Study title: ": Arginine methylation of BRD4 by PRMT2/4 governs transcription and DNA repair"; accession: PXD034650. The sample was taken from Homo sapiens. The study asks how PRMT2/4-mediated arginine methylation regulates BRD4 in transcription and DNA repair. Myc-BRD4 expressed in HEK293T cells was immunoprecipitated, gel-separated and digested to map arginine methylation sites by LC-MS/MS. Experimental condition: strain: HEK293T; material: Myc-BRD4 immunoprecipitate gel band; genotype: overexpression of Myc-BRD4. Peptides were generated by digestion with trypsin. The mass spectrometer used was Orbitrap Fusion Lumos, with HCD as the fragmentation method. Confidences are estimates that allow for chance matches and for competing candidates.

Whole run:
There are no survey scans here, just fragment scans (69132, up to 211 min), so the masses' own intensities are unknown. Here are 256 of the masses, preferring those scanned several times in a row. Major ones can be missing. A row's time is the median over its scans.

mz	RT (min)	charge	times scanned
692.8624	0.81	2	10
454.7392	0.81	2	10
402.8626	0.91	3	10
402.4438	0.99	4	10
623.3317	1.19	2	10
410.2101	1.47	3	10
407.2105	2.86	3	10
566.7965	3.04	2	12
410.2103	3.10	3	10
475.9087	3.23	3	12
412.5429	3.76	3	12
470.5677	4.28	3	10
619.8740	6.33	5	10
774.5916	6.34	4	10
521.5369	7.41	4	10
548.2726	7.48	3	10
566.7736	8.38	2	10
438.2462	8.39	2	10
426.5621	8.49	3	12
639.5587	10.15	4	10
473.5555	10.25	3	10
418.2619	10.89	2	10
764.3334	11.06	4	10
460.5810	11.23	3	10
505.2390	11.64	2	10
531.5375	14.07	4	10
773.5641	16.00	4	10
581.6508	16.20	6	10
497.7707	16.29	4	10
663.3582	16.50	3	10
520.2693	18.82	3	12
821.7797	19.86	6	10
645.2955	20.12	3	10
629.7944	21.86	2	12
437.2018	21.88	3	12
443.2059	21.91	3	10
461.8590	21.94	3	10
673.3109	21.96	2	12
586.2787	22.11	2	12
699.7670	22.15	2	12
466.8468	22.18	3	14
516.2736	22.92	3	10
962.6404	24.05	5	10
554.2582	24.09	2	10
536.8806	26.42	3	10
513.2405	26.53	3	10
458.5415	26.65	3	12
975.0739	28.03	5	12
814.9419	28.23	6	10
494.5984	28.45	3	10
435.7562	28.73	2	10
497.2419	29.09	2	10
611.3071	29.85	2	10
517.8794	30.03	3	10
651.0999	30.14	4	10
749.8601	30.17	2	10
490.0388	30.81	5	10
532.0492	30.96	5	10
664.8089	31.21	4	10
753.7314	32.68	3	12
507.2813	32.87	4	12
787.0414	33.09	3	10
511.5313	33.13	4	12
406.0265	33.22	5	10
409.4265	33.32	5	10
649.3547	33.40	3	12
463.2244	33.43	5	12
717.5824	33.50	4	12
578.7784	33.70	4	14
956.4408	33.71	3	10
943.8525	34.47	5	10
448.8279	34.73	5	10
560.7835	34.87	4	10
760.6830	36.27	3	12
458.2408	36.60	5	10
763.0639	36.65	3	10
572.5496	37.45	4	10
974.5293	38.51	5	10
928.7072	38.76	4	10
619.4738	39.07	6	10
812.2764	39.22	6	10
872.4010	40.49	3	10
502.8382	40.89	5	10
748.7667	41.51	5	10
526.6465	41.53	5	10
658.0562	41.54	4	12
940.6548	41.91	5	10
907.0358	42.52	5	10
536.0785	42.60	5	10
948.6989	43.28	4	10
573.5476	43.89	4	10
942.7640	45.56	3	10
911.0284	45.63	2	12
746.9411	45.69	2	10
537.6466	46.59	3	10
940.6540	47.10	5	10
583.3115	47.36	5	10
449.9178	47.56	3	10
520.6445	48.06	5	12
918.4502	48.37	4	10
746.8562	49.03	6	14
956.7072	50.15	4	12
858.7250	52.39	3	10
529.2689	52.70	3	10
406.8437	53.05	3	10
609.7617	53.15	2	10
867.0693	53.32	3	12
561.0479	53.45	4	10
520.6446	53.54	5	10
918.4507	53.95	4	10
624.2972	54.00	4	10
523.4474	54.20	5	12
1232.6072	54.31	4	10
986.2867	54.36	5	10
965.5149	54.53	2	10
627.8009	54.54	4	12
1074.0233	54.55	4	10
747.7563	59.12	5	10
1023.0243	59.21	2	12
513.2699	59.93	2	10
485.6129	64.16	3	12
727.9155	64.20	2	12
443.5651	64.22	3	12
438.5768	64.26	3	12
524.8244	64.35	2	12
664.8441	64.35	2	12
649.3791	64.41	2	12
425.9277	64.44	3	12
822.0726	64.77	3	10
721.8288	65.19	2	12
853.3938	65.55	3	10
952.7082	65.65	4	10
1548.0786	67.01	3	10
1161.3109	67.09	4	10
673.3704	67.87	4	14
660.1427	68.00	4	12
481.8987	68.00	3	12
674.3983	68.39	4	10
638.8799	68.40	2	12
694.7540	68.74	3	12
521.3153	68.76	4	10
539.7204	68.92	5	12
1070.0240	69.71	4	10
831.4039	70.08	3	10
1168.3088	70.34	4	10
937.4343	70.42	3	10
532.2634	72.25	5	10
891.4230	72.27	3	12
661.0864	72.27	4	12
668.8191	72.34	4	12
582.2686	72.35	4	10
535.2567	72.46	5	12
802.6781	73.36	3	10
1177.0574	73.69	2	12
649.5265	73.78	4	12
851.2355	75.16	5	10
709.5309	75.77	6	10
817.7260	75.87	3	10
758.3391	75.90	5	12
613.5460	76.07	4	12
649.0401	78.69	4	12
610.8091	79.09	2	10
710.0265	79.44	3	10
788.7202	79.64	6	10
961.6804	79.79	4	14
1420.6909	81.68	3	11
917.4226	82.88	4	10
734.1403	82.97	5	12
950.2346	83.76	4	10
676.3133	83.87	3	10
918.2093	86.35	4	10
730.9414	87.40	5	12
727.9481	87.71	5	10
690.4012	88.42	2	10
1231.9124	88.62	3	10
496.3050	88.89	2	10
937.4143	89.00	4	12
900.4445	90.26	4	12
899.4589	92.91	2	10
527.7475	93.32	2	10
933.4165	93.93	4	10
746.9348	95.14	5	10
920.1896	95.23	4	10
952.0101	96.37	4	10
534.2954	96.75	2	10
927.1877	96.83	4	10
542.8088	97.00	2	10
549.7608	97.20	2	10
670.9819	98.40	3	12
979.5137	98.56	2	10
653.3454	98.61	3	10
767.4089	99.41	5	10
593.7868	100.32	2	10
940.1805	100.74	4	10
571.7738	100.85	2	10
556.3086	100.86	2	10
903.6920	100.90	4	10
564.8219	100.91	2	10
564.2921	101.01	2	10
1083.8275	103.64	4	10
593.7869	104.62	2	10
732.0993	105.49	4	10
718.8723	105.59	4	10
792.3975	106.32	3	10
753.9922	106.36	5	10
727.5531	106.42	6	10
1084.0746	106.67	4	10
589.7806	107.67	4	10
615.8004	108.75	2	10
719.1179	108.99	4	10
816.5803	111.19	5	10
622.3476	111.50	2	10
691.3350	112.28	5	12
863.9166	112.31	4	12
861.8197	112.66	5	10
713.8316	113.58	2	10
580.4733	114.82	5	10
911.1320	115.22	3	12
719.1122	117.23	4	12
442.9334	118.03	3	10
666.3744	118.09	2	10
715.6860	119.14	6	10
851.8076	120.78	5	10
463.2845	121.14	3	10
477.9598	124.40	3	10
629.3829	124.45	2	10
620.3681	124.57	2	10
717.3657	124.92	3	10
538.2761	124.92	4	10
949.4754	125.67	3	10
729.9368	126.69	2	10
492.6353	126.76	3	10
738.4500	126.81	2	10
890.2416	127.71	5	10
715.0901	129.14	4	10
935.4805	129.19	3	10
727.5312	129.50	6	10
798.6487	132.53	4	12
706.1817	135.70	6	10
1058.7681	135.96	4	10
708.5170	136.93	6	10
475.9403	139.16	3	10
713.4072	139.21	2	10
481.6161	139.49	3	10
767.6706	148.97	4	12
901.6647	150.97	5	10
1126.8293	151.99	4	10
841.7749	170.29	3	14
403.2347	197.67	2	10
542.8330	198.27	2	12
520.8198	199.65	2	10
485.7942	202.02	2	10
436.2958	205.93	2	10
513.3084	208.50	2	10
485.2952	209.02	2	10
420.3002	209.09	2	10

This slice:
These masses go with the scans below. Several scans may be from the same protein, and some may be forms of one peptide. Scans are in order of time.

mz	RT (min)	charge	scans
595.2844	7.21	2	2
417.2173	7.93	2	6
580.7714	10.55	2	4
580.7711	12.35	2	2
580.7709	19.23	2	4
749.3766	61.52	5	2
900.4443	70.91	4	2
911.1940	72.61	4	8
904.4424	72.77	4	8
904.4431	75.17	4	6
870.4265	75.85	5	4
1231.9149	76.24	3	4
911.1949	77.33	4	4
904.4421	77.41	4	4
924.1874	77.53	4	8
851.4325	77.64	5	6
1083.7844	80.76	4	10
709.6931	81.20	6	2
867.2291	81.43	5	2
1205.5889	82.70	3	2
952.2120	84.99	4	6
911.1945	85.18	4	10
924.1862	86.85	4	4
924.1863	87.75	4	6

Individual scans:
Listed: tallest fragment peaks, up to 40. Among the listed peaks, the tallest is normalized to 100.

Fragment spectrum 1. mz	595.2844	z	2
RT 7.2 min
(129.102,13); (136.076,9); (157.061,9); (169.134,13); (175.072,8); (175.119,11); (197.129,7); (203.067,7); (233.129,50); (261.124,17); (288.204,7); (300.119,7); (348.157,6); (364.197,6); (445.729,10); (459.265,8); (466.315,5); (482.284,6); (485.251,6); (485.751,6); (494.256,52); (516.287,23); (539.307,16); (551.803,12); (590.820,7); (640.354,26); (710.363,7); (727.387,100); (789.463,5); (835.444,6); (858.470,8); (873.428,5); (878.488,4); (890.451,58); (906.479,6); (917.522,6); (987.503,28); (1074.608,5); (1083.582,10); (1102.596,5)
Peak identities: 727.39 -> y6, 890.45 -> y7, 494.26 -> y8 2+, 233.13 -> internal-PY-CO, 987.50 -> y8, 640.35 -> y5, 261.12 -> internal-PY, 539.31 -> y4, 175.12 -> y1, 445.73 -> y7 2+, 136.08 -> imm(Y), 175.07 -> a2, 203.07 -> b2, 710.36 -> y6-NH3, 300.12 -> b3, 288.20 -> y2, 364.20 -> y6 2+, 348.16 -> internal-PYS, 485.75 -> y8-H2O 2+ M+1, 485.25 -> y8-H2O 2+, 482.28 -> y3, 873.43 -> y7-NH3
Candidates, best first: {"SDPYSTGH[+57.0215]LR": 0.90}

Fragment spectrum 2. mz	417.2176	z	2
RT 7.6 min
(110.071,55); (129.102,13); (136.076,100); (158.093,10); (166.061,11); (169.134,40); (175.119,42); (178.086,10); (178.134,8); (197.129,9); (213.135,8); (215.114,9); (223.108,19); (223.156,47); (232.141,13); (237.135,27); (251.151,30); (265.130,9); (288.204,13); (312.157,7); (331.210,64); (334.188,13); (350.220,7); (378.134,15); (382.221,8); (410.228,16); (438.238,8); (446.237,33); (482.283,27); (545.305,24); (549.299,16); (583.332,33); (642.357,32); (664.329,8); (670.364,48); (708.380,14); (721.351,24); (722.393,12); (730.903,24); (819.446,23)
Peak identities: 136.08 -> imm(Y), 110.07 -> imm(H), 670.36 -> y6, 175.12 -> y1, 583.33 -> y5, 482.28 -> y4, 223.11 -> a2, 288.20 -> y2, 158.09 -> y1-NH3
Candidates, best first: {"YSTGHLR": 0.99}

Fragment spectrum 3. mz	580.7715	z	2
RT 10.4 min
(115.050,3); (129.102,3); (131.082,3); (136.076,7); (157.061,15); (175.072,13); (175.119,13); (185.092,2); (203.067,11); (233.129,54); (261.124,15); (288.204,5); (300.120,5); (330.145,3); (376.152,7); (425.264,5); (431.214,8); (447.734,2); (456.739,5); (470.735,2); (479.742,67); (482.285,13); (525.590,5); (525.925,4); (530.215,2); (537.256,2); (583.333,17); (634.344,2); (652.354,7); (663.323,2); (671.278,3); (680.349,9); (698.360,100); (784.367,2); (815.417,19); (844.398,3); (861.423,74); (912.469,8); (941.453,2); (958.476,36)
Relative to scan 1, this peptide measures about 29.03 Da lighter. The peaks in common include that scan's b2, b3, y1 and y2. Shifted by that mass, divided by the ion's charge: scan 1's y6 to 698.36, y7 to 861.42, y7 2+ to 431.21, y8 to 958.48, y8 2+ to 479.74.
Peak identities: 698.36 -> y6, 861.42 -> y7, 479.74 -> y8 2+, 233.13 -> internal-PY-CO, 958.48 -> y8, 583.33 -> y5, 261.12 -> internal-PY, 482.29 -> y4, 175.07 -> a2, 175.12 -> y1, 203.07 -> b2, 680.35 -> y6-H2O, 431.21 -> y7 2+, 136.08 -> imm(Y), 376.15 -> internal-DPY, 425.26 -> y3, 288.20 -> y2, 300.12 -> b3, 844.40 -> y7-NH3, 671.28 -> internal-PYS[+27.9949]TGH, 941.45 -> y8-NH3, 470.74 -> y8-H2O 2+, 537.26 -> y9 2+
Candidates, best first: {"SDPYS[+27.9949]TGHLR": 0.90}

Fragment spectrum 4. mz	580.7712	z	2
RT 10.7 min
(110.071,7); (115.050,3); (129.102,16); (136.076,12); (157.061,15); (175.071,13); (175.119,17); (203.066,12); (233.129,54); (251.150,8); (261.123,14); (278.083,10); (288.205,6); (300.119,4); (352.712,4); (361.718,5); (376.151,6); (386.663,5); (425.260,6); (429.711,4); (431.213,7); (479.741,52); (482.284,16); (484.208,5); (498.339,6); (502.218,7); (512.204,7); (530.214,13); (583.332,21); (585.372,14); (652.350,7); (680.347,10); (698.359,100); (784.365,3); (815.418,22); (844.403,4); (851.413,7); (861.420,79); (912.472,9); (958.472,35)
Same precursor as scan 3 and at about the same time. Shared peaks include scan 3's y3, y4, y5, y6, y7, y7 2+, y8 and y8 2+.
Peak identities: 698.36 -> y6, 861.42 -> y7, 233.13 -> internal-PY-CO, 479.74 -> y8 2+, 958.47 -> y8, 583.33 -> y5, 175.12 -> y1, 482.28 -> y4, 261.12 -> internal-PY, 175.07 -> a2, 136.08 -> imm(Y), 203.07 -> b2, 680.35 -> y6-H2O, 251.15 -> internal-HL, 110.07 -> imm(H), 431.21 -> y7 2+, 376.15 -> internal-DPY, 288.21 -> y2, 425.26 -> y3, 844.40 -> y7-NH3, 300.12 -> b3
Candidates, best first: {"SDPYS[+27.9949]TGHLR": 0.90}

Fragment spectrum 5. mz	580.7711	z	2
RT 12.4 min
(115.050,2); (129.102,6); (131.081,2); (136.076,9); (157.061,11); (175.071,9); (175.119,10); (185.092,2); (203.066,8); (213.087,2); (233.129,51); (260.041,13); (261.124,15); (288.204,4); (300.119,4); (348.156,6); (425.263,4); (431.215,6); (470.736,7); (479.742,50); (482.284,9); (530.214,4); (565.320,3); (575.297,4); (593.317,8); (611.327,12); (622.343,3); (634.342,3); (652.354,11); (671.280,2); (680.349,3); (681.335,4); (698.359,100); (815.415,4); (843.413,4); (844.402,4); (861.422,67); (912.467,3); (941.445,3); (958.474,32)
The same precursor as scan 4, but 2 min later. A modification may sit on another residue here, which would move the fragments between the two sites. The peaks in common include scan 4's y2, y3, y4, y6, y7, y7 2+, y8 and y8 2+.
Peak identities: 698.36 -> y6, 861.42 -> y7, 233.13 -> internal-PY-CO, 479.74 -> y8 2+, 958.47 -> y8, 261.12 -> internal-PY, 611.33 -> y5, 175.12 -> y1, 175.07 -> a2, 136.08 -> imm(Y), 482.28 -> y4, 203.07 -> b2, 593.32 -> y5-H2O, 470.74 -> y8-H2O 2+, 431.22 -> y7 2+, 348.16 -> internal-PYS, 300.12 -> b3, 681.34 -> y6-NH3, 288.20 -> y2, 425.26 -> y3, 844.40 -> y7-NH3, 843.41 -> y7-H2O, 680.35 -> y6-H2O, 941.45 -> y8-NH3, 213.09 -> internal-DP, 671.28 -> internal-PYST[+27.9949]GH, 185.09 -> internal-DP-CO
Candidates, best first: {"SDPYST[+27.9949]GHLR": 0.85}

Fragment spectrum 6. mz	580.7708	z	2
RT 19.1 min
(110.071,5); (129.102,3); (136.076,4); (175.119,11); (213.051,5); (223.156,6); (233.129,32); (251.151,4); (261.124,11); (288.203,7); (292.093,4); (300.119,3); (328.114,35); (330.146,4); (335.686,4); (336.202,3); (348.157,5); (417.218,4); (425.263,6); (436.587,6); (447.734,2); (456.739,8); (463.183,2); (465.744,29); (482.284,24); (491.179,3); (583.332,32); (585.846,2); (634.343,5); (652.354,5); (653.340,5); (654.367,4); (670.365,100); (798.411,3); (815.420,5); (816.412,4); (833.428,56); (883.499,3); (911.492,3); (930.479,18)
The same precursor as scan 5, but 7 min later. A modification may sit on another residue here, which would move the fragments between the two sites. Shared peaks include that scan's y1, y2, y3 and y4.
Peak identities: 670.37 -> y6, 833.43 -> y7, 328.11 -> b3, 233.13 -> internal-PY-CO, 583.33 -> y5, 465.74 -> y8 2+, 482.28 -> y4, 930.48 -> y8, 175.12 -> y1, 261.12 -> internal-PY, 456.74 -> y8-H2O 2+, 288.20 -> y2, 425.26 -> y3, 223.16 -> internal-HL-CO, 815.42 -> y7-H2O, 348.16 -> internal-PYS, 213.05 -> b2-H2O, 110.07 -> imm(H), 652.35 -> y6-H2O, 653.34 -> y6-NH3, 251.15 -> internal-HL, 136.08 -> imm(Y), 417.22 -> y7 2+, 335.69 -> y6 2+, 330.15 -> internal-PYS-H2O, 300.12 -> a3, 491.18 -> b4, 463.18 -> a4
Candidates, best first: {"[+27.9949]-SDPYSTGHLR": 0.85, "S[+27.9949]DPYSTGHLR": 0.05}

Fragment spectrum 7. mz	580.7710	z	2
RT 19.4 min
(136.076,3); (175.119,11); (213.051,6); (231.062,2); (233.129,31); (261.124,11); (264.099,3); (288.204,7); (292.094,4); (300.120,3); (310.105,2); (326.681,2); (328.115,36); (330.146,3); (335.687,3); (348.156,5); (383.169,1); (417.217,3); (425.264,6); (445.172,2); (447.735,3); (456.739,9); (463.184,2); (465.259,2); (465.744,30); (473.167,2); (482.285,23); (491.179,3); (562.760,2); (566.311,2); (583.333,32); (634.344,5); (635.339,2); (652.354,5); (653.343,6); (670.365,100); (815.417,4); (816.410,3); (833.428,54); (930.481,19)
Same precursor as scan 5, but 7 min later. A modification may sit on another residue here, which would move the fragments between the two sites. Recurring here: that scan's y1, y2, y3 and y4.
Peak identities: 670.37 -> y6, 833.43 -> y7, 328.12 -> b3, 583.33 -> y5, 233.13 -> internal-PY-CO, 465.74 -> y8 2+, 482.29 -> y4, 930.48 -> y8, 175.12 -> y1, 261.12 -> internal-PY, 456.74 -> y8-H2O 2+, 288.20 -> y2, 213.05 -> b2-H2O, 653.34 -> y6-NH3, 425.26 -> y3, 348.16 -> internal-PYS, 652.35 -> y6-H2O, 815.42 -> y7-H2O, 136.08 -> imm(Y), 335.69 -> y6 2+, 491.18 -> b4, 417.22 -> y7 2+, 330.15 -> internal-PYS-H2O, 816.41 -> y7-NH3, 300.12 -> a3, 463.18 -> a4, 465.26 -> y4-NH3, 326.68 -> y6-H2O 2+, 566.31 -> y5-NH3, 473.17 -> b4-H2O, 310.11 -> b3-H2O, 231.06 -> b2, 383.17 -> internal-STGH
Candidates, best first: {"[+27.9949]-SDPYSTGHLR": 0.80, "S[+27.9949]DPYSTGHLR": 0.10}

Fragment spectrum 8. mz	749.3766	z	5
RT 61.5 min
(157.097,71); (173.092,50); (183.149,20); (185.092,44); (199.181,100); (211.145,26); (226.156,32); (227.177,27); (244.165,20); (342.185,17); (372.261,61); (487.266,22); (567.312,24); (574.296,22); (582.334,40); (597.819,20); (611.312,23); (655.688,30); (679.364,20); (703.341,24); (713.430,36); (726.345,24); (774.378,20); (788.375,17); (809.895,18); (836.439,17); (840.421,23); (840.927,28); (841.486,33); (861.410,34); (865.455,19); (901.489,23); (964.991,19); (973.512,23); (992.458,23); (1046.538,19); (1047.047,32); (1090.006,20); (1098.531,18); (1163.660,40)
Peak identities: 372.26 -> y3, 173.09 -> a2, 582.33 -> y10 2+, 1163.66 -> y10, 713.43 -> y6, 841.49 -> y7, 1047.05 -> y18 2+ M+1, 726.35 -> b7, 1046.54 -> y18 2+, 865.46 -> y15 2+, 342.19 -> internal-PLM
Candidates, best first: {"EAPSPLMIHSPQM[+15.9949]SQFQSLTHQSPPQQNVQPKK selected as M+1": 0.40, "EAPSPLM[+15.9949]IHSPQMSQFQSLTHQSPPQQNVQPKK selected as M+1": 0.15}

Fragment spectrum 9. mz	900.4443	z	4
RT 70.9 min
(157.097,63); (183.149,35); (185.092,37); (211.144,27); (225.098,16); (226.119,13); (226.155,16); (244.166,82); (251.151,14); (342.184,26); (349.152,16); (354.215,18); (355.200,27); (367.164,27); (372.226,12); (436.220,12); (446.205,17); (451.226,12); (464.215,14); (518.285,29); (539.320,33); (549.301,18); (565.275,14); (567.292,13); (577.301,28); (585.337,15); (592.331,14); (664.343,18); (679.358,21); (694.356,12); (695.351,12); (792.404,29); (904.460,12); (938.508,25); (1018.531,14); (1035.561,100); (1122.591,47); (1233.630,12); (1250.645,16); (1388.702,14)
Peak identities: 1035.56 -> y9, 244.17 -> y2, 157.10 -> internal-PS-CO, 1122.59 -> y10, 185.09 -> internal-PS, 183.15 -> internal-PL-CO, 518.29 -> y9 2+, 577.30 -> b6-H2O, 367.16 -> b4-H2O, 211.14 -> internal-PL, 355.20 -> y3-NH3, 342.18 -> internal-PLM, 938.51 -> y8, 679.36 -> internal-PLMIHS, 354.22 -> y3-H2O, 664.34 -> internal-PPQQNV, 226.16 -> y2-H2O, 225.10 -> internal-HS, 1250.65 -> y11, 585.34 -> y5, 1018.53 -> y9-NH3, 464.22 -> b5-H2O, 565.28 -> internal-PPQQN, 251.15 -> internal-IH, 592.33 -> internal-PLMIH, 567.29 -> internal-PQQNV, 226.12 -> internal-PQ, 1233.63 -> y11-NH3, 694.36 -> y12 2+, 695.35 -> internal-PQQNVQ, 372.23 -> y3
Candidates, best first: {"EAPSPLMIHSPQMSQFQSLTHQSPPQQNVQPK selected as M+1": 0.50, "EAPSPLMIHSPQMSQFQ[+0.9840]SLTHQSPPQQNVQPK": 0.10, "EAPSPLMIHSPQ[+0.9840]MSQFQSLTHQSPPQQNVQPK": 0.10, "EAPSPLMIHSPQMSQ[+0.9840]FQSLTHQSPPQQNVQPK": 0.10}

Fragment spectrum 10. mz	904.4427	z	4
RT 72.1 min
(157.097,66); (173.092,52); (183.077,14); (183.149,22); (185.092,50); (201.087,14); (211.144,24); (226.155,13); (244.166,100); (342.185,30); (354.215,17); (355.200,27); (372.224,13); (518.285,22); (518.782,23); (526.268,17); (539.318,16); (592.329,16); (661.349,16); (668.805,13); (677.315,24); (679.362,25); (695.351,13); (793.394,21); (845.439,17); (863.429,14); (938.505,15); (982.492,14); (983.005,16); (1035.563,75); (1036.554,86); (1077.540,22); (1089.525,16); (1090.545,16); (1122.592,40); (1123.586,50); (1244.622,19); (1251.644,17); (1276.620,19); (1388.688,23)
Peak identities: 244.17 -> y2, 1035.56 -> y9, 157.10 -> internal-PS-CO, 173.09 -> a2, 185.09 -> internal-PS, 1123.59 -> y10 M+1, 1122.59 -> y10, 342.19 -> internal-PLM, 355.20 -> y3-NH3, 679.36 -> internal-PLMIHS, 211.14 -> internal-PL, 518.78 -> y9 2+ M+1, 1388.69 -> y12, 1077.54 -> y28 3+, 183.15 -> internal-PL-CO, 518.29 -> y9 2+, 793.39 -> y14-NH3 2+, 1244.62 -> y22-CH4SO 2+, 1276.62 -> y22 2+, 1251.64 -> y11, 354.22 -> y3-H2O, 526.27 -> internal-PSPLM, 845.44 -> y15 2+, 592.33 -> internal-PLMIH, 983.01 -> y17 2+, 1090.55 -> y19 2+, 938.51 -> y8, 201.09 -> b2, 183.08 -> b2-H2O, 372.22 -> y3, 695.35 -> internal-PQQNVQ, 226.16 -> y2-H2O
Candidates, best first: {"EAPSPLMIHSPQM[+15.9949]SQFQSLTHQ[+0.9840]SPPQQNVQPK": 0.40, "EAPSPLMIHSPQM[+15.9949]SQFQSLTHQSPPQQN[+0.9840]VQPK": 0.20, "EAPSPLMIHSPQM[+15.9949]SQFQSLTHQSPPQQ[+0.9840]NVQPK": 0.10, "EAPSPLMIHSPQM[+15.9949]SQFQSLTHQSPPQ[+0.9840]QNVQPK": 0.10}

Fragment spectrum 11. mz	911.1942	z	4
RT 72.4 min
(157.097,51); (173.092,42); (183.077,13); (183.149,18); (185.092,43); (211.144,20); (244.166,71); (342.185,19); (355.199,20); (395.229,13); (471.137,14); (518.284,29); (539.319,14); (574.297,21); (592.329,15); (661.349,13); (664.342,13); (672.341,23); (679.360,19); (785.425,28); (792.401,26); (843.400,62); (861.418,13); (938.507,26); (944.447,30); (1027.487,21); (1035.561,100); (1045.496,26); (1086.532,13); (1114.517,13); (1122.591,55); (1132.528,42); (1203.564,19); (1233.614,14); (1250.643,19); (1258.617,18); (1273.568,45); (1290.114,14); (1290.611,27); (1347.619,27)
Peak identities: 1035.56 -> y9, 244.17 -> y2, 1122.59 -> y10, 173.09 -> a2, 518.28 -> y9 2+, 1290.61 -> y22 2+ M+1, 938.51 -> y8, 355.20 -> y3-NH3, 342.19 -> internal-PLM, 1250.64 -> y11, 679.36 -> internal-PLMIHS, 592.33 -> internal-PLMIH, 1290.11 -> y22 2+, 1233.61 -> y11-NH3, 1086.53 -> y28 3+, 664.34 -> internal-PPQQNV, 183.08 -> b2-H2O, 395.23 -> internal-PSPL
Candidates, best first: {"EAPSPLMIHSPQM[+15.9949]S[+27.9949]QFQSLTHQSPPQQNVQPK": 0.10, "EAPSPLMIHSPQM[+15.9949]SQFQS[+27.9949]LTHQSPPQQNVQPK": 0.10, "EAPSPLMIHSPQM[+15.9949]SQFQSLT[+27.9949]HQSPPQQNVQPK": 0.05}

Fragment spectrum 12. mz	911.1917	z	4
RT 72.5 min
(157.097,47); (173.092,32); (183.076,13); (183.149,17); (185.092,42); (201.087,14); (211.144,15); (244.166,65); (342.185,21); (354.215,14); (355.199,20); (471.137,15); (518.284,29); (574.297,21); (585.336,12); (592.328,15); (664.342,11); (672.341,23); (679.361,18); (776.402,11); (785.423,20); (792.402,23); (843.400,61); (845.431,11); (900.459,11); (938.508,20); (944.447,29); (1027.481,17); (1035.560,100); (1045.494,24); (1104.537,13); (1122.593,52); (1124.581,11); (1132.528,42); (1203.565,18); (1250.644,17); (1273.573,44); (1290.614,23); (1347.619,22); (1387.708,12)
Peak identities: 1035.56 -> y9, 244.17 -> y2, 1122.59 -> y10, 157.10 -> internal-SP-CO, 185.09 -> internal-SP, 173.09 -> a2, 518.28 -> y9 2+, 342.19 -> internal-PLM, 938.51 -> y8, 355.20 -> y3-NH3, 679.36 -> internal-PLMIHS, 183.15 -> internal-PL-CO, 1250.64 -> y11, 211.14 -> internal-PL, 592.33 -> internal-PLMIH, 354.22 -> y3-H2O, 201.09 -> b2, 183.08 -> b2-H2O, 1387.71 -> y12, 585.34 -> y5, 900.46 -> y16-NH3 2+, 664.34 -> internal-PPQQNV
Candidates, best first: {"EAPS[+27.9949]PLMIHSPQM[+15.9949]SQFQSLTHQSPPQQNVQPK": 0.05, "EAPSPLMIHS[+27.9949]PQM[+15.9949]SQFQSLTHQSPPQQNVQPK": 0.05, "EAPSPLMIHSPQM[+15.9949]S[+27.9949]QFQSLTHQSPPQQNVQPK": 0.05, "EAPSPLM[+15.9949]IHSPQMSQFQS[+27.9949]LTHQSPPQQNVQPK": 0.05}

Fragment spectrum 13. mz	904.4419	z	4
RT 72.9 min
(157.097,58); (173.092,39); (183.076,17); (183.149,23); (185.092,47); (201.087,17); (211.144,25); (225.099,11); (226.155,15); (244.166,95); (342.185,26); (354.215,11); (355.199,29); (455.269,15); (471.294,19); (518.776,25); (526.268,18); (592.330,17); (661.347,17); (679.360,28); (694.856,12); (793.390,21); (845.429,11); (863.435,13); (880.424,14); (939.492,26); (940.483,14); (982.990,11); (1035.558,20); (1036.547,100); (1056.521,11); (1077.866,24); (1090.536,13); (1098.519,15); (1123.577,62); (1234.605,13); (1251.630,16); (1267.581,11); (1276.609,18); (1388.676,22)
Peak identities: 1036.55 -> y9, 244.17 -> y2, 1123.58 -> y10, 157.10 -> internal-PS-CO, 185.09 -> internal-PS, 173.09 -> a2, 355.20 -> y3-NH3, 679.36 -> internal-PLMIHS, 939.49 -> y8, 342.19 -> internal-PLM, 518.78 -> y9 2+, 211.14 -> internal-PL, 183.15 -> internal-PL-CO, 1388.68 -> y12, 793.39 -> y14-NH3 2+, 471.29 -> y4, 526.27 -> internal-PSPLM, 1276.61 -> y22 2+, 592.33 -> internal-PLMIH, 183.08 -> b2-H2O, 201.09 -> b2, 1251.63 -> y11, 226.16 -> y2-H2O, 455.27 -> internal-PLMI, 880.42 -> y23 3+, 1090.54 -> y19 2+, 1234.61 -> y11-NH3, 694.86 -> y12 2+, 845.43 -> y15 2+, 225.10 -> internal-HS, 982.99 -> y17 2+, 354.22 -> y3-H2O
Candidates, best first: {"EAPSPLMIHSPQM[+15.9949]SQFQSLTHQSPPQQN[+0.9840]VQPK": 0.45, "EAPSPLM[+15.9949]IHSPQMSQFQSLTHQSPPQQN[+0.9840]VQPK": 0.20, "EAPSPLMIHSPQM[+15.9949]SQFQSLTHQSPPQQ[+0.9840]NVQPK": 0.10, "EAPSPLMIHSPQM[+15.9949]SQFQSLTHQSPPQ[+0.9840]QNVQPK": 0.10}

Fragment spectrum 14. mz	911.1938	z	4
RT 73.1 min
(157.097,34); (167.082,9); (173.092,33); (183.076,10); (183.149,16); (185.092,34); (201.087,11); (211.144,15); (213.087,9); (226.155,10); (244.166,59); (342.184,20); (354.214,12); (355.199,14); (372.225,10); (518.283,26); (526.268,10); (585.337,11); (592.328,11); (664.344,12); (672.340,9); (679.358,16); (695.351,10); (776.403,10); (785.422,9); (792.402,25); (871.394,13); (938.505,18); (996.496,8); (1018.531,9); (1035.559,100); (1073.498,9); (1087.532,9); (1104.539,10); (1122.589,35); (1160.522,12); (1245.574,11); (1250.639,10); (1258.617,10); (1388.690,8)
Peak identities: 1035.56 -> y9, 244.17 -> y2, 1122.59 -> y10, 157.10 -> internal-PS-CO, 185.09 -> internal-PS, 173.09 -> a2, 518.28 -> y9 2+, 938.51 -> y8, 183.15 -> internal-PL-CO, 211.14 -> internal-PL, 355.20 -> y3-NH3, 664.34 -> internal-PPQQNV, 354.21 -> y3-H2O, 201.09 -> b2, 585.34 -> y5, 183.08 -> b2-H2O, 1250.64 -> y11, 695.35 -> internal-PLM[+15.9949]IHS, 372.23 -> y3, 226.16 -> y2-H2O, 1018.53 -> y9-NH3, 167.08 -> internal-PS-H2O, 996.50 -> y17 2+
Candidates, best first: {"EAPSPLM[+15.9949]IHSPQMSQFQS[+27.9949]LTHQSPPQQNVQPK": 0.10, "EAPSPLMIHSPQM[+15.9949]SQFQS[+27.9949]LTHQSPPQQNVQPK": 0.10, "EAPSPLMIHSPQM[+15.9949]SQFQSLT[+27.9949]HQSPPQQNVQPK": 0.05}

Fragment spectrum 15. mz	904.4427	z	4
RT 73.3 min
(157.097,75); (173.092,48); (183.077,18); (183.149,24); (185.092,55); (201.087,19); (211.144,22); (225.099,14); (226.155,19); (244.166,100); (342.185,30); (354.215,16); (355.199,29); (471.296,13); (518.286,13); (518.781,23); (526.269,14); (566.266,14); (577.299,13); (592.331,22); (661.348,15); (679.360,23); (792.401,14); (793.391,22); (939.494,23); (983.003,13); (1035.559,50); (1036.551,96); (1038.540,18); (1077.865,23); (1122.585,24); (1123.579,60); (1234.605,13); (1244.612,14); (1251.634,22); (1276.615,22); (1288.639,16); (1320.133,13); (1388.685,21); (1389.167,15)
Peak identities: 244.17 -> y2, 1036.55 -> y9, 157.10 -> internal-PS-CO, 1123.58 -> y10, 185.09 -> internal-PS, 173.09 -> a2, 342.19 -> internal-PLM, 355.20 -> y3-NH3, 183.15 -> internal-PL-CO, 939.49 -> y8, 679.36 -> internal-PLMIHS, 518.78 -> y9 2+, 1276.62 -> y22 2+, 1251.63 -> y11, 592.33 -> internal-PLMIH, 211.14 -> internal-PL, 1388.69 -> y12, 226.16 -> y2-H2O, 201.09 -> b2, 183.08 -> b2-H2O, 1288.64 -> b12, 354.22 -> y3-H2O, 1244.61 -> y22-CH4SO 2+, 225.10 -> internal-HS, 526.27 -> internal-PSPLM, 471.30 -> y4, 983.00 -> y17 2+, 577.30 -> b6-H2O, 1234.61 -> y11-NH3, 1320.13 -> y23 2+
Candidates, best first: {"EAPSPLMIHSPQM[+15.9949]SQFQSLTHQSPPQQN[+0.9840]VQPK": 0.60, "EAPSPLMIHSPQM[+15.9949]SQFQSLTHQSPPQQ[+0.9840]NVQPK": 0.15, "EAPSPLMIHSPQM[+15.9949]SQFQSLTHQSPPQ[+0.9840]QNVQPK": 0.15}

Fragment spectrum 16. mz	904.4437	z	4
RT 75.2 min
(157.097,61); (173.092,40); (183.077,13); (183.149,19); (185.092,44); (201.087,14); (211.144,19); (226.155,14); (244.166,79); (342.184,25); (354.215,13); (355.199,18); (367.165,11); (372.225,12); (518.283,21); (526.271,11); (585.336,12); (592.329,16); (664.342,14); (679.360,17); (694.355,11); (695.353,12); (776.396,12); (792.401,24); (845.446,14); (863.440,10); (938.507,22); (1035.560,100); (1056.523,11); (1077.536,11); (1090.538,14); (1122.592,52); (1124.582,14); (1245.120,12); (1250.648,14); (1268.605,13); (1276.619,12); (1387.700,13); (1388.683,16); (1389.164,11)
Peak identities: 1035.56 -> y9, 244.17 -> y2, 157.10 -> internal-PS-CO, 1122.59 -> y10, 185.09 -> internal-PS, 173.09 -> a2, 342.18 -> internal-PLM, 938.51 -> y8, 518.28 -> y9 2+, 183.15 -> internal-PL-CO, 211.14 -> internal-PL, 355.20 -> y3-NH3, 679.36 -> internal-PLMIHS, 592.33 -> internal-PLMIH, 1250.65 -> y11, 1090.54 -> y19 2+, 226.16 -> y2-H2O, 201.09 -> b2, 664.34 -> internal-PPQQNV, 1387.70 -> y12, 354.22 -> y3-H2O, 183.08 -> b2-H2O, 372.23 -> y3, 1276.62 -> y22 2+, 585.34 -> y5, 1077.54 -> y28 3+, 367.17 -> b4-H2O, 694.36 -> y12 2+, 526.27 -> internal-PSPLM
Candidates, best first: {"EAPSPLMIHSPQM[+15.9949]SQ[+0.9840]FQSLTHQSPPQQNVQPK": 0.25, "EAPSPLM[+15.9949]IHSPQMSQ[+0.9840]FQSLTHQSPPQQNVQPK": 0.20, "EAPSPLM[+15.9949]IHSPQMSQFQ[+0.9840]SLTHQSPPQQNVQPK": 0.20, "EAPSPLM[+15.9949]IHSPQMSQFQSLTHQSPPQQNVQPK selected as M+1": 0.15}

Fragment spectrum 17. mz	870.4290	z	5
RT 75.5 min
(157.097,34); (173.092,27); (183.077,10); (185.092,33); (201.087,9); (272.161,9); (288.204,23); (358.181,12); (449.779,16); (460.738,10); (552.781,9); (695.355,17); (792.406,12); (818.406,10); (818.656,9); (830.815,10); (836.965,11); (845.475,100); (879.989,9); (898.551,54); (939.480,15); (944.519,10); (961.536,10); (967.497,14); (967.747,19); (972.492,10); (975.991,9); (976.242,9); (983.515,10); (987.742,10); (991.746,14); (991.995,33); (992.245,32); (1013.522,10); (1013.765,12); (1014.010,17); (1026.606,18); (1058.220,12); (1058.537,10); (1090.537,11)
Peak identities: 845.48 -> y14 2+, 898.55 -> y7, 157.10 -> internal-PS-CO, 185.09 -> internal-PS, 173.09 -> a2, 288.20 -> y2, 1026.61 -> y8, 695.36 -> internal-PLM[+15.9949]IHS, 449.78 -> y7 2+, 358.18 -> internal-PLM[+15.9949], 1090.54 -> y27 3+, 836.97 -> y14-NH3 2+, 183.08 -> b2-H2O, 201.09 -> b2, 879.99 -> y15-H3PO4 2+
Candidates, best first: {"EAPSPLM[+15.9949]IHSPQMSQFQSLTHQS[+79.9663]PPQQNVQPKKQELR": 0.25, "EAPSPLMIHSPQM[+15.9949]SQFQSLTHQS[+79.9663]PPQQNVQPKKQELR": 0.25}

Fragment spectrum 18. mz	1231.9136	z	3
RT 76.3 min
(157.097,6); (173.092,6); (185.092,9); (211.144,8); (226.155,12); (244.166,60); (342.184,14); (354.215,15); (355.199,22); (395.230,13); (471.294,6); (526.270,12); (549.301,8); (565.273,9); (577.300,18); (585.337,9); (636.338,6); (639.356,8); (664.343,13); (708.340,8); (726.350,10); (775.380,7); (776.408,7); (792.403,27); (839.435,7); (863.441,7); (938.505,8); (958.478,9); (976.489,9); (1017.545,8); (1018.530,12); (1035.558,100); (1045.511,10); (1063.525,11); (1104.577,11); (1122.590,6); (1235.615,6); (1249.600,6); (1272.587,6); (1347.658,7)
Peak identities: 1035.56 -> y9, 244.17 -> y2, 355.20 -> y3-NH3, 577.30 -> b6-H2O, 354.22 -> y3-H2O, 342.18 -> internal-PLM, 664.34 -> internal-PPQQNV, 395.23 -> internal-PSPL, 226.16 -> y2-H2O, 1018.53 -> y9-NH3, 526.27 -> internal-PSPLM, 1104.58 -> y10-H3PO4, 1063.53 -> b10, 726.35 -> b7, 1045.51 -> b10-H2O, 976.49 -> b9, 185.09 -> internal-PS, 585.34 -> y5, 565.27 -> internal-PPQQN, 958.48 -> b9-H2O, 639.36 -> internal-PSPLMI, 211.14 -> internal-PL, 708.34 -> b7-H2O, 938.51 -> y8, 839.44 -> b8, 173.09 -> a2, 157.10 -> internal-PS-CO, 471.29 -> y4
Candidates, best first: {"EAPSPLMIHSPQM[+15.9949]SQFQSLTHQS[+79.9663]PPQQNVQPK": 0.25, "EAPSPLMIHSPQM[+15.9949]SQFQSLT[+79.9663]HQSPPQQNVQPK": 0.20, "EAPSPLMIHSPQM[+15.9949]SQFQS[+79.9663]LTHQSPPQQNVQPK": 0.20, "EAPSPLMIHSPQM[+15.9949]S[+79.9663]QFQSLTHQSPPQQNVQPK": 0.15}

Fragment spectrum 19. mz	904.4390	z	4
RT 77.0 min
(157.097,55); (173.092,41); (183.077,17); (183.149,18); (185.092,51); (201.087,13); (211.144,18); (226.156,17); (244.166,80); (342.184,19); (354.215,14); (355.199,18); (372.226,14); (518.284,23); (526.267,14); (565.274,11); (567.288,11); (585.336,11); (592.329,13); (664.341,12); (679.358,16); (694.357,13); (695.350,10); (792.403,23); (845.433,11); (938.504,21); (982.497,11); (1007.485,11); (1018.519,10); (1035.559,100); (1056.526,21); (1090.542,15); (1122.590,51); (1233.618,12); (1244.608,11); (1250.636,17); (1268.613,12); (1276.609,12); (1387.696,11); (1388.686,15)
Peak identities: 1035.56 -> y9, 244.17 -> y2, 157.10 -> internal-PS-CO, 185.09 -> internal-PS, 1122.59 -> y10, 173.09 -> a2, 518.28 -> y9 2+, 938.50 -> y8, 355.20 -> y3-NH3, 183.15 -> internal-PL-CO, 211.14 -> internal-PL, 1250.64 -> y11, 183.08 -> b2-H2O, 226.16 -> y2-H2O, 1090.54 -> y19 2+, 372.23 -> y3, 354.22 -> y3-H2O, 694.36 -> y12 2+, 201.09 -> b2, 1268.61 -> y22 2+, 664.34 -> internal-PPQQNV, 1233.62 -> y11-NH3, 585.34 -> y5, 567.29 -> internal-PQQNV, 1007.49 -> y26 3+, 982.50 -> y17 2+, 1387.70 -> y12, 565.27 -> internal-PPQQN, 695.35 -> internal-PLM[+15.9949]IHS
Candidates, best first: {"EAPSPLM[+15.9949]IHSPQMSQ[+0.9840]FQSLTHQSPPQQNVQPK": 0.50, "EAPSPLMIHSPQM[+15.9949]SQ[+0.9840]FQSLTHQSPPQQNVQPK": 0.25, "EAPSPLMIHSPQM[+15.9949]SQFQ[+0.9840]SLTHQSPPQQNVQPK": 0.05}

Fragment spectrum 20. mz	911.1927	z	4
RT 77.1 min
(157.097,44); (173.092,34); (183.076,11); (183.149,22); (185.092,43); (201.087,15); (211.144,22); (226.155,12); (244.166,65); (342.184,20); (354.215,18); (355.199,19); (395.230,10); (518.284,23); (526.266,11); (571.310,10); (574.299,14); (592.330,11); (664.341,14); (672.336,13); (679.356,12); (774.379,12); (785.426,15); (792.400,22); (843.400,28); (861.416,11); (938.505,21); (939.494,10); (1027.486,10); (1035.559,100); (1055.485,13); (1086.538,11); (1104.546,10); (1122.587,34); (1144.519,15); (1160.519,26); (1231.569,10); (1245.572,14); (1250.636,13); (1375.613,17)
Peak identities: 1035.56 -> y9, 244.17 -> y2, 157.10 -> internal-SP-CO, 185.09 -> internal-SP, 173.09 -> a2, 1122.59 -> y10, 518.28 -> y9 2+, 183.15 -> internal-PL-CO, 211.14 -> internal-PL, 938.51 -> y8, 355.20 -> y3-NH3, 354.22 -> y3-H2O, 201.09 -> b2, 664.34 -> internal-PPQQNV, 226.16 -> y2-H2O, 183.08 -> b2-H2O
Candidates, best first: {"EAPS[+27.9949]PLM[+15.9949]IHSPQMSQFQSLTHQSPPQQNVQPK": 0.05, "EAPSPLM[+15.9949]IHS[+27.9949]PQMSQFQSLTHQSPPQQNVQPK": 0.05, "EAPSPLM[+15.9949]IHSPQMS[+27.9949]QFQSLTHQSPPQQNVQPK": 0.05, "EAPSPLM[+15.9949]IHSPQMSQFQS[+27.9949]LTHQSPPQQNVQPK": 0.05}

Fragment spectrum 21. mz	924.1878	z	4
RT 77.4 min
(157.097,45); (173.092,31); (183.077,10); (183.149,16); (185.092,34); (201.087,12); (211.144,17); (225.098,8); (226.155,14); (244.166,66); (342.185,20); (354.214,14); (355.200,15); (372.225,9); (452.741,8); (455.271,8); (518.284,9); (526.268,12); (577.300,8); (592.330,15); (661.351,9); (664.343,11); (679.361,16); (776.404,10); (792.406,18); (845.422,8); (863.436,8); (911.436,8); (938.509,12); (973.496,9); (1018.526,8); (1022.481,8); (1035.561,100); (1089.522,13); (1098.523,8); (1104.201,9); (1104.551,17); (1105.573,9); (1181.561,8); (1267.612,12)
Peak identities: 1035.56 -> y9, 244.17 -> y2, 157.10 -> internal-PS-CO, 185.09 -> internal-PS, 173.09 -> a2, 342.19 -> internal-PLM, 211.14 -> internal-PL, 679.36 -> internal-PLMIHS, 183.15 -> internal-PL-CO, 355.20 -> y3-NH3, 592.33 -> internal-PLMIH, 354.21 -> y3-H2O, 226.16 -> y2-H2O, 526.27 -> internal-PSPLM, 938.51 -> y8, 201.09 -> b2, 664.34 -> internal-PPQQNV, 183.08 -> b2-H2O, 518.28 -> y9 2+, 973.50 -> y17-H3PO4 2+, 372.23 -> y3, 225.10 -> internal-HS, 1022.48 -> y17 2+, 455.27 -> internal-PLMI, 1018.53 -> y9-NH3, 577.30 -> b6-H2O
Candidates, best first: {"EAPSPLMIHSPQM[+15.9949]SQFQSLTHQS[+79.9663]PPQQNVQPK": 0.20, "EAPSPLM[+15.9949]IHSPQMSQFQSLTHQS[+79.9663]PPQQNVQPK": 0.15, "EAPSPLMIHSPQM[+15.9949]SQFQSLT[+79.9663]HQSPPQQNVQPK": 0.05, "EAPSPLMIHSPQM[+15.9949]SQFQS[+79.9663]LTHQSPPQQNVQPK": 0.05}

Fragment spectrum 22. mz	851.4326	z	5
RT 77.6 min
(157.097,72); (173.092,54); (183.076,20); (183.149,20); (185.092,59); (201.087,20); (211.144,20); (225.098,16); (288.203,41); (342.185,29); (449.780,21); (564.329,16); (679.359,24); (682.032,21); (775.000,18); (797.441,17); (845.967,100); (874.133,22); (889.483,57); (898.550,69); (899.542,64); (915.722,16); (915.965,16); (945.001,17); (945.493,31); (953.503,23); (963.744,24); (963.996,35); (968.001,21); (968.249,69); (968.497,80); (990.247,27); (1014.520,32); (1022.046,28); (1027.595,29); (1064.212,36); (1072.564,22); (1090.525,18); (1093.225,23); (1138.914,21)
Peak identities: 845.97 -> y14 2+, 157.10 -> internal-PS-CO, 898.55 -> y7, 185.09 -> internal-PS, 889.48 -> y15 2+, 173.09 -> a2, 288.20 -> y2, 1064.21 -> y27 3+, 945.49 -> y24 3+, 1027.60 -> y8, 342.19 -> internal-PLM, 1022.05 -> y17 2+, 679.36 -> internal-PLMIHS, 953.50 -> y16 2+, 1093.23 -> y28 3+, 1072.56 -> y18 2+, 449.78 -> y7 2+, 1138.91 -> y29 3+, 183.15 -> internal-PL-CO, 211.14 -> internal-PL, 183.08 -> b2-H2O, 201.09 -> b2, 797.44 -> y13 2+, 945.00 -> y16-NH3 2+, 225.10 -> internal-HS
Candidates, best first: {"EAPSPLMIHSPQMSQFQSLTHQSPPQQNVQ[+0.9840]PKKQELR": 0.65, "EAPSPLMIHSPQMSQFQSLTHQSPPQQN[+0.9840]VQPKKQELR": 0.10, "EAPSPLMIHSPQMSQFQSLTHQSPPQ[+0.9840]QNVQPKKQELR": 0.05}

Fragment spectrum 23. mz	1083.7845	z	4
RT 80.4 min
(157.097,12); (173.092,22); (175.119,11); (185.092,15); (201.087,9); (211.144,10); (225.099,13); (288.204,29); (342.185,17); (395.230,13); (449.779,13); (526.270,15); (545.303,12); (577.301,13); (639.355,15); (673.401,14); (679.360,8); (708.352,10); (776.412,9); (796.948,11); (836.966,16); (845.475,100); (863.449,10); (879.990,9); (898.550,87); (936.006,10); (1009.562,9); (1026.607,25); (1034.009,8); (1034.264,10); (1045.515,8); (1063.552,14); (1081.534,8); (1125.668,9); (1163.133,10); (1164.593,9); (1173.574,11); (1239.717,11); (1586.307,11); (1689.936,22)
Peak identities: 845.48 -> y14 2+, 898.55 -> y7, 288.20 -> y2, 1026.61 -> y8, 1689.94 -> y14, 173.09 -> a2, 342.19 -> internal-PLM, 836.97 -> y14-NH3 2+, 526.27 -> internal-PSPLM, 639.36 -> internal-PSPLMI, 185.09 -> internal-PS, 673.40 -> y5, 449.78 -> y7 2+, 577.30 -> b6-H2O, 395.23 -> internal-PSPL, 225.10 -> internal-HS, 157.10 -> internal-PS-CO, 545.30 -> y4, 1586.31 -> y27-H3PO4 2+, 796.95 -> y13 2+, 1239.72 -> y10, 175.12 -> y1, 211.14 -> internal-PL, 1163.13 -> y20-H3PO4 2+, 1125.67 -> y9, 201.09 -> b2, 879.99 -> y15-H3PO4 2+, 1045.52 -> b10-H2O, 679.36 -> internal-PLMIHS
Candidates, best first: {"EAPSPLMIHSPQMSQFQSLTHQS[+79.9663]PPQQNVQPKKQELR": 0.80}

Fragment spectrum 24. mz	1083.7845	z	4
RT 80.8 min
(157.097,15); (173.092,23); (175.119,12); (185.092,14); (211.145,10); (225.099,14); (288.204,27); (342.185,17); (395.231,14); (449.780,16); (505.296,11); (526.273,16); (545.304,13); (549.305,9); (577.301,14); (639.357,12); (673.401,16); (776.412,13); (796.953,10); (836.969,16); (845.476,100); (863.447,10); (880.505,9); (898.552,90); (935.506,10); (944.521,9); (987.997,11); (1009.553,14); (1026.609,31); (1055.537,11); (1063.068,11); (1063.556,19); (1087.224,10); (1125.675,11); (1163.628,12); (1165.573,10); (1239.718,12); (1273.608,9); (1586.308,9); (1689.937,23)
Peak identities: 845.48 -> y14 2+, 898.55 -> y7, 1026.61 -> y8, 288.20 -> y2, 173.09 -> a2, 1689.94 -> y14, 342.19 -> internal-PLM, 836.97 -> y14-NH3 2+, 673.40 -> y5, 526.27 -> internal-PSPLM, 449.78 -> y7 2+, 157.10 -> internal-PS-CO, 225.10 -> internal-HS, 577.30 -> b6-H2O, 185.09 -> internal-PS, 395.23 -> internal-PSPL, 545.30 -> y4, 1239.72 -> y10, 639.36 -> internal-PSPLMI, 175.12 -> y1, 1063.07 -> y18-H3PO4 2+, 505.30 -> y8-NH3 2+, 1125.68 -> y9, 1165.57 -> b21-H2O 2+, 796.95 -> y13 2+, 211.15 -> internal-PL, 1586.31 -> y27-H3PO4 2+
Candidates, best first: {"EAPSPLMIHSPQMSQFQSLTHQS[+79.9663]PPQQNVQPKKQELR": 0.60, "EAPSPLMIHSPQMSQFQSLT[+79.9663]HQSPPQQNVQPKKQELR": 0.10, "EAPS[+79.9663]PLMIHSPQMSQFQSLTHQSPPQQNVQPKKQELR": 0.05}

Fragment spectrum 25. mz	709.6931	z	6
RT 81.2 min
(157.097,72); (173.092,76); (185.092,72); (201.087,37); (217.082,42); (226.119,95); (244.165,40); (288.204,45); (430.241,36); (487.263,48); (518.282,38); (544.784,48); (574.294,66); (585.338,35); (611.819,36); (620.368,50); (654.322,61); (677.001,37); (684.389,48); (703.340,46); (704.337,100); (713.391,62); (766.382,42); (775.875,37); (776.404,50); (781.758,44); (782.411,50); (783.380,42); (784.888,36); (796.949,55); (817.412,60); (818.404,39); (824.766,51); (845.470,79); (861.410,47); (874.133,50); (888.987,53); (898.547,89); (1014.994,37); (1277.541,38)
Peak identities: 898.55 -> y7, 845.47 -> y14 2+, 173.09 -> a2, 796.95 -> y13 2+, 888.99 -> y15 2+, 824.77 -> y21 3+, 620.37 -> y10 2+, 684.39 -> y11 2+, 288.20 -> y2, 781.76 -> y20 3+, 201.09 -> b2
Candidates, best first: {"EAPSPLMIHSPQMSQFQ[+0.9840]SLTHQSPPQQNVQPKKQELR": 0.20, "EAPSPLMIHSPQMSQ[+0.9840]FQSLTHQSPPQQNVQPKKQELR": 0.20, "EAPSPLMIHSPQ[+0.9840]MSQFQSLTHQSPPQQNVQPKKQELR": 0.20, "EAPSPLMIHSPQMSQFQSLTHQ[+0.9840]SPPQQNVQPKKQELR": 0.15}

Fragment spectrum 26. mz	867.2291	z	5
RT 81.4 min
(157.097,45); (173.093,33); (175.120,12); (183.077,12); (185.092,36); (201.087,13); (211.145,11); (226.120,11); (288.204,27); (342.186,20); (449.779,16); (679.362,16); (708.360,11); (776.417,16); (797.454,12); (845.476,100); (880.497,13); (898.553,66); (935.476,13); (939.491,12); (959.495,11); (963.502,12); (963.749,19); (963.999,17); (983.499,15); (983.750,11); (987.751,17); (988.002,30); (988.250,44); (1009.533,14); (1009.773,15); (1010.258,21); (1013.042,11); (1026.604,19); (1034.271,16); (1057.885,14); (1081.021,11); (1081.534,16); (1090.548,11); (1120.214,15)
Peak identities: 845.48 -> y14 2+, 898.55 -> y7, 173.09 -> a2, 288.20 -> y2, 342.19 -> internal-PLM, 1026.60 -> y8, 679.36 -> internal-PLMIHS, 449.78 -> y7 2+, 201.09 -> b2, 183.08 -> b2-H2O, 175.12 -> y1, 1090.55 -> y27 3+
Candidates, best first: {"EAPSPLMIHSPQMSQFQSLTHQS[+79.9663]PPQQNVQPKKQELR": 0.15, "EAPSPLMIHS[+79.9663]PQMSQFQSLTHQSPPQQNVQPKKQELR": 0.15, "EAPS[+79.9663]PLMIHSPQMSQFQSLTHQSPPQQNVQPKKQELR": 0.10}

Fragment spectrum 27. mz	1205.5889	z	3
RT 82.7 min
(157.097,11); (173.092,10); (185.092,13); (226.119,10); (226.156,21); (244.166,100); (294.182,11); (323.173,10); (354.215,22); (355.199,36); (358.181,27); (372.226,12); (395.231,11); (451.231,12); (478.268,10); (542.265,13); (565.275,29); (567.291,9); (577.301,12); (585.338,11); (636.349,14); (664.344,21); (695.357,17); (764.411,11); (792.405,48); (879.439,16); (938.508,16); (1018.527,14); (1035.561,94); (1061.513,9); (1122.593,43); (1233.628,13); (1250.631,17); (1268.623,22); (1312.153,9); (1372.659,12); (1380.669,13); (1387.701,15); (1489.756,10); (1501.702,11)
Peak identities: 244.17 -> y2, 1035.56 -> y9, 1122.59 -> y10, 355.20 -> y3-NH3, 565.28 -> internal-PPQQN, 358.18 -> internal-PLM[+15.9949], 1268.62 -> y22 2+, 354.22 -> y3-H2O, 664.34 -> internal-PPQQNV, 226.16 -> y2-H2O, 695.36 -> internal-PLM[+15.9949]IHS, 938.51 -> y8, 1387.70 -> y12, 1018.53 -> y9-NH3, 1233.63 -> y11-NH3, 1380.67 -> y24 2+, 185.09 -> internal-PS, 542.27 -> internal-PSPLM[+15.9949], 577.30 -> b6-H2O, 451.23 -> internal-PPQQ, 372.23 -> y3, 157.10 -> internal-PS-CO, 585.34 -> y5, 395.23 -> internal-PSPL, 323.17 -> internal-PPQ, 226.12 -> internal-PQ, 173.09 -> a2, 1061.51 -> b10-H2O, 567.29 -> internal-PQQNV
Candidates, best first: {"EAPSPLM[+15.9949]IHSPQMSQFQ[+0.9840]SLTHQSPPQQNVQPK": 0.25, "EAPSPLM[+15.9949]IHSPQMSQ[+0.9840]FQSLTHQSPPQQNVQPK": 0.25, "EAPSPLM[+15.9949]IHSPQ[+0.9840]MSQFQSLTHQSPPQQNVQPK": 0.25, "EAPSPLM[+15.9949]IHSPQMSQFQSLTHQ[+0.9840]SPPQQNVQPK": 0.05}

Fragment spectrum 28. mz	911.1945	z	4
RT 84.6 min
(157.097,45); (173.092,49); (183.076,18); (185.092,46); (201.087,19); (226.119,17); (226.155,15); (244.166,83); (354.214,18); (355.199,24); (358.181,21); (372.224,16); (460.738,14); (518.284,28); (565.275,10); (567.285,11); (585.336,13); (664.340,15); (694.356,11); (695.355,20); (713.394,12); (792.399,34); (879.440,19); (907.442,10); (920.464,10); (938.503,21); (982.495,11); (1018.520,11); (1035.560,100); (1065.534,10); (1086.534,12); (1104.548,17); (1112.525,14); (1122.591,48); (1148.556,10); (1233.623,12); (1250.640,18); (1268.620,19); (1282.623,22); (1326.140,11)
Peak identities: no ion series assigned
Candidates, best first: not identified

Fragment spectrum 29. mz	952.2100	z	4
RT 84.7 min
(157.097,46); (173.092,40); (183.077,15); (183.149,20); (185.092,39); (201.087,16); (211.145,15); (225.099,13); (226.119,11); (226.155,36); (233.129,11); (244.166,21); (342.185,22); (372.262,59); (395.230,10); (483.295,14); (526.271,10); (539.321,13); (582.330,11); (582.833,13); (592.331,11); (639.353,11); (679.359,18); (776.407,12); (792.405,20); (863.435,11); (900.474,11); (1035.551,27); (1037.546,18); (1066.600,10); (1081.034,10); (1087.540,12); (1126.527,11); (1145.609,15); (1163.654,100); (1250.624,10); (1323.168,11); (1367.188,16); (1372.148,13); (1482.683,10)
Peak identities: 1163.65 -> y10, 372.26 -> y3, 173.09 -> a2, 342.19 -> internal-PLM, 679.36 -> internal-PLMIHS, 1037.55 -> y18-H3PO4 2+, 201.09 -> b2, 183.08 -> b2-H2O, 483.30 -> y4-NH3, 1372.15 -> y23 2+, 582.83 -> y10 2+ M+1, 582.33 -> y10 2+, 592.33 -> internal-PLMIH, 639.35 -> internal-PSPLMI, 1323.17 -> y23-H3PO4 2+, 395.23 -> internal-PSPL, 526.27 -> internal-PSPLM, 1066.60 -> y9
Candidates, best first: {"EAPSPLMIHSPQMSQFQSLTHQS[+79.9663]PPQQNVQPKK": 0.35, "EAPSPLMIHSPQMSQFQS[+79.9663]LTHQSPPQQNVQPKK": 0.10, "EAPSPLMIHSPQMSQFQSLT[+79.9663]HQSPPQQNVQPKK": 0.05}

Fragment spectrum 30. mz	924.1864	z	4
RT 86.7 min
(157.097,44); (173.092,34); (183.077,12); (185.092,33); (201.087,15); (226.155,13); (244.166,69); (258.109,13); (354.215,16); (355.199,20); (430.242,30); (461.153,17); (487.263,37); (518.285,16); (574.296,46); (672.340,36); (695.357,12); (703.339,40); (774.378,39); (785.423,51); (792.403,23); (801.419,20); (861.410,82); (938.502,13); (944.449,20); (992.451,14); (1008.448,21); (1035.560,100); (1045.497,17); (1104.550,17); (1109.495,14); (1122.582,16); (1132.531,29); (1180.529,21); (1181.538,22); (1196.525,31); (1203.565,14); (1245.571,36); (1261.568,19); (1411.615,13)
Peak identities: 1035.56 -> y9, 244.17 -> y2, 173.09 -> a2, 792.40 -> y14-H2O 2+, 355.20 -> y3-NH3, 801.42 -> y14 2+, 1045.50 -> b10-H3PO4, 354.22 -> y3-H2O, 518.29 -> y9 2+, 1122.58 -> y10, 201.09 -> b2, 226.16 -> y2-H2O, 938.50 -> y8, 183.08 -> b2-H2O
Candidates, best first: {"EAPS[+79.9663]PLMIHSPQM[+15.9949]SQFQSLTHQSPPQQNVQPK": 0.20, "EAPSPLMIHS[+79.9663]PQM[+15.9949]SQFQSLTHQSPPQQNVQPK": 0.20, "EAPSPLMIHSPQM[+15.9949]S[+79.9663]QFQSLTHQSPPQQNVQPK": 0.05}

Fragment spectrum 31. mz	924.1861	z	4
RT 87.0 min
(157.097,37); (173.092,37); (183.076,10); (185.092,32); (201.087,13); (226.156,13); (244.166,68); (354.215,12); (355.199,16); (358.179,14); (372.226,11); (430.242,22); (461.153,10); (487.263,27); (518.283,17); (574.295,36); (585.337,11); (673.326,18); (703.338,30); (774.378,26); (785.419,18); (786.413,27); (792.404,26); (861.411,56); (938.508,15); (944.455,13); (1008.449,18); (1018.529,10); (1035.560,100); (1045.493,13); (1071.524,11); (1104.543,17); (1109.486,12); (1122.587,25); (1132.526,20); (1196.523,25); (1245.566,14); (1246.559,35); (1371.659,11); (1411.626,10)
Peak identities: 1035.56 -> y9, 244.17 -> y2, 173.09 -> a2, 1122.59 -> y10, 518.28 -> y9 2+, 355.20 -> y3-NH3, 938.51 -> y8, 226.16 -> y2-H2O, 201.09 -> b2, 354.22 -> y3-H2O, 372.23 -> y3, 585.34 -> y5, 1018.53 -> y9-NH3, 183.08 -> b2-H2O
Candidates, best first: {"EAPS[+79.9663]PLMIHSPQM[+15.9949]SQFQSLTHQSPPQQNVQPK": 0.30, "EAPSPLMIHS[+79.9663]PQM[+15.9949]SQFQSLTHQSPPQQNVQPK": 0.25, "EAPSPLM[+15.9949]IHSPQMS[+79.9663]QFQSLTHQSPPQQNVQPK": 0.10, "EAPSPLMIHSPQM[+15.9949]SQFQS[+79.9663]LTHQSPPQQNVQPK": 0.10}

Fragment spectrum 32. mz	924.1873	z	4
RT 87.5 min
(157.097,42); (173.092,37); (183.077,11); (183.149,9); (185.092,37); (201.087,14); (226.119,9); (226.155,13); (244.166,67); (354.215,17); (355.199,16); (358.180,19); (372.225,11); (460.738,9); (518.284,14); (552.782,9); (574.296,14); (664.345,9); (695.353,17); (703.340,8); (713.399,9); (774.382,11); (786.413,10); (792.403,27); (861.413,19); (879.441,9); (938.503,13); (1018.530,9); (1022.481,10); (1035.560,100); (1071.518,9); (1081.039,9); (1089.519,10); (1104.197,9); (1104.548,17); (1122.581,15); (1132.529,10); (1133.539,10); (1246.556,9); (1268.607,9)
Peak identities: 1035.56 -> y9, 244.17 -> y2, 157.10 -> internal-PS-CO, 173.09 -> a2, 185.09 -> internal-PS, 358.18 -> internal-PLM[+15.9949], 354.22 -> y3-H2O, 695.35 -> internal-PLM[+15.9949]IHS, 355.20 -> y3-NH3, 1122.58 -> y10, 518.28 -> y9 2+, 201.09 -> b2, 938.50 -> y8, 226.16 -> y2-H2O, 183.08 -> b2-H2O, 372.23 -> y3, 1022.48 -> y17 2+, 226.12 -> internal-PQ, 1018.53 -> y9-NH3, 713.40 -> y6, 1071.52 -> y27 3+, 664.35 -> internal-PPQQNV, 1081.04 -> y19-H3PO4 2+
Candidates, best first: {"EAPSPLM[+15.9949]IHSPQMSQFQSLT[+79.9663]HQSPPQQNVQPK": 0.20, "EAPSPLMIHSPQM[+15.9949]SQFQS[+79.9663]LTHQSPPQQNVQPK": 0.20, "EAPSPLMIHSPQM[+15.9949]SQFQSLT[+79.9663]HQSPPQQNVQPK": 0.15, "EAPS[+79.9663]PLMIHSPQM[+15.9949]SQFQSLTHQSPPQQNVQPK": 0.15}

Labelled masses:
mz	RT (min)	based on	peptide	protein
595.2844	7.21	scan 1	SDPYSTGH[+57.0215]LR	BRD4
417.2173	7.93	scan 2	YSTGHLR	BRD4
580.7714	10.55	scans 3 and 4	SDPYS[+27.9949]TGHLR	BRD4
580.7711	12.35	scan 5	SDPYST[+27.9949]GHLR	BRD4
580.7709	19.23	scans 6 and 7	[+27.9949]-SDPYSTGHLR (site uncertain)	BRD4
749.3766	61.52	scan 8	EAPSPLMIHSPQM[+15.9949]SQFQSLTHQSPPQQNVQPKK selected as M+1 (only a guess)	BRD4, if the peptide is right
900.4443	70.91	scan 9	EAPSPLMIHSPQMSQFQSLTHQSPPQQNVQPK selected as M+1 (modification uncertain)	BRD4
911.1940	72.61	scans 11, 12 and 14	EAPSPLM[+15.9949]IHSPQMSQFQS[+27.9949]LTHQSPPQQNVQPK (only a guess)	BRD4, if the peptide is right
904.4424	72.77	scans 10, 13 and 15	EAPSPLMIHSPQM[+15.9949]SQFQSLTHQSPPQQN[+0.9840]VQPK (site uncertain)	BRD4
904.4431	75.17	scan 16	EAPSPLMIHSPQM[+15.9949]SQ[+0.9840]FQSLTHQSPPQQNVQPK (only a guess)	BRD4, if the peptide is right
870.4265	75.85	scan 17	EAPSPLM[+15.9949]IHSPQMSQFQSLTHQS[+79.9663]PPQQNVQPKKQELR (only a guess)	BRD4, if the peptide is right
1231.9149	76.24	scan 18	EAPSPLMIHSPQM[+15.9949]SQFQSLTHQS[+79.9663]PPQQNVQPK (only a guess)	BRD4, if the peptide is right
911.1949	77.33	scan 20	EAPS[+27.9949]PLM[+15.9949]IHSPQMSQFQSLTHQSPPQQNVQPK (only a guess)	BRD4, if the peptide is right
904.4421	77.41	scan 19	EAPSPLM[+15.9949]IHSPQMSQ[+0.9840]FQSLTHQSPPQQNVQPK (uncertain)	BRD4, if the peptide is right
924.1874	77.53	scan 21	EAPSPLMIHSPQM[+15.9949]SQFQSLTHQS[+79.9663]PPQQNVQPK (only a guess)	BRD4, if the peptide is right
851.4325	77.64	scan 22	EAPSPLMIHSPQMSQFQSLTHQSPPQQNVQ[+0.9840]PKKQELR (site uncertain)	BRD4
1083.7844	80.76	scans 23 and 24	EAPSPLMIHSPQMSQFQSLTHQS[+79.9663]PPQQNVQPKKQELR (uncertain)	BRD4, if the peptide is right
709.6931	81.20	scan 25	EAPSPLMIHSPQMSQFQ[+0.9840]SLTHQSPPQQNVQPKKQELR (only a guess)	BRD4, if the peptide is right
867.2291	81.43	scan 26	EAPSPLMIHSPQMSQFQSLTHQS[+79.9663]PPQQNVQPKKQELR (only a guess)	BRD4, if the peptide is right
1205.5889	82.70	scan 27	EAPSPLM[+15.9949]IHSPQMSQFQ[+0.9840]SLTHQSPPQQNVQPK (only a guess)	BRD4, if the peptide is right
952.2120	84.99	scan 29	EAPSPLMIHSPQMSQFQSLTHQS[+79.9663]PPQQNVQPKK (only a guess)	BRD4, if the peptide is right
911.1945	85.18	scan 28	unknown	-
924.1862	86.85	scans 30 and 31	EAPS[+79.9663]PLMIHSPQM[+15.9949]SQFQSLTHQSPPQQNVQPK (only a guess)	BRD4, if the peptide is right
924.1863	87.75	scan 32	EAPSPLM[+15.9949]IHSPQMSQFQSLT[+79.9663]HQSPPQQNVQPK (only a guess)	BRD4, if the peptide is right

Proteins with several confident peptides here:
- Scans 1, 2, 3, 4, 5, 6, 7, 9, 13, 15 and 22: 4 peptides of Bromodomain-containing protein 4 (BRD4, O60885). These scans cover residues 1051-1097 of its 1362 residues. Scans 8, 10, 11, 12, 14, 16, 17, 18, 19, 20, 21, 23, 24, 25, 26, 27, 29, 30, 31 and 32 may belong here too.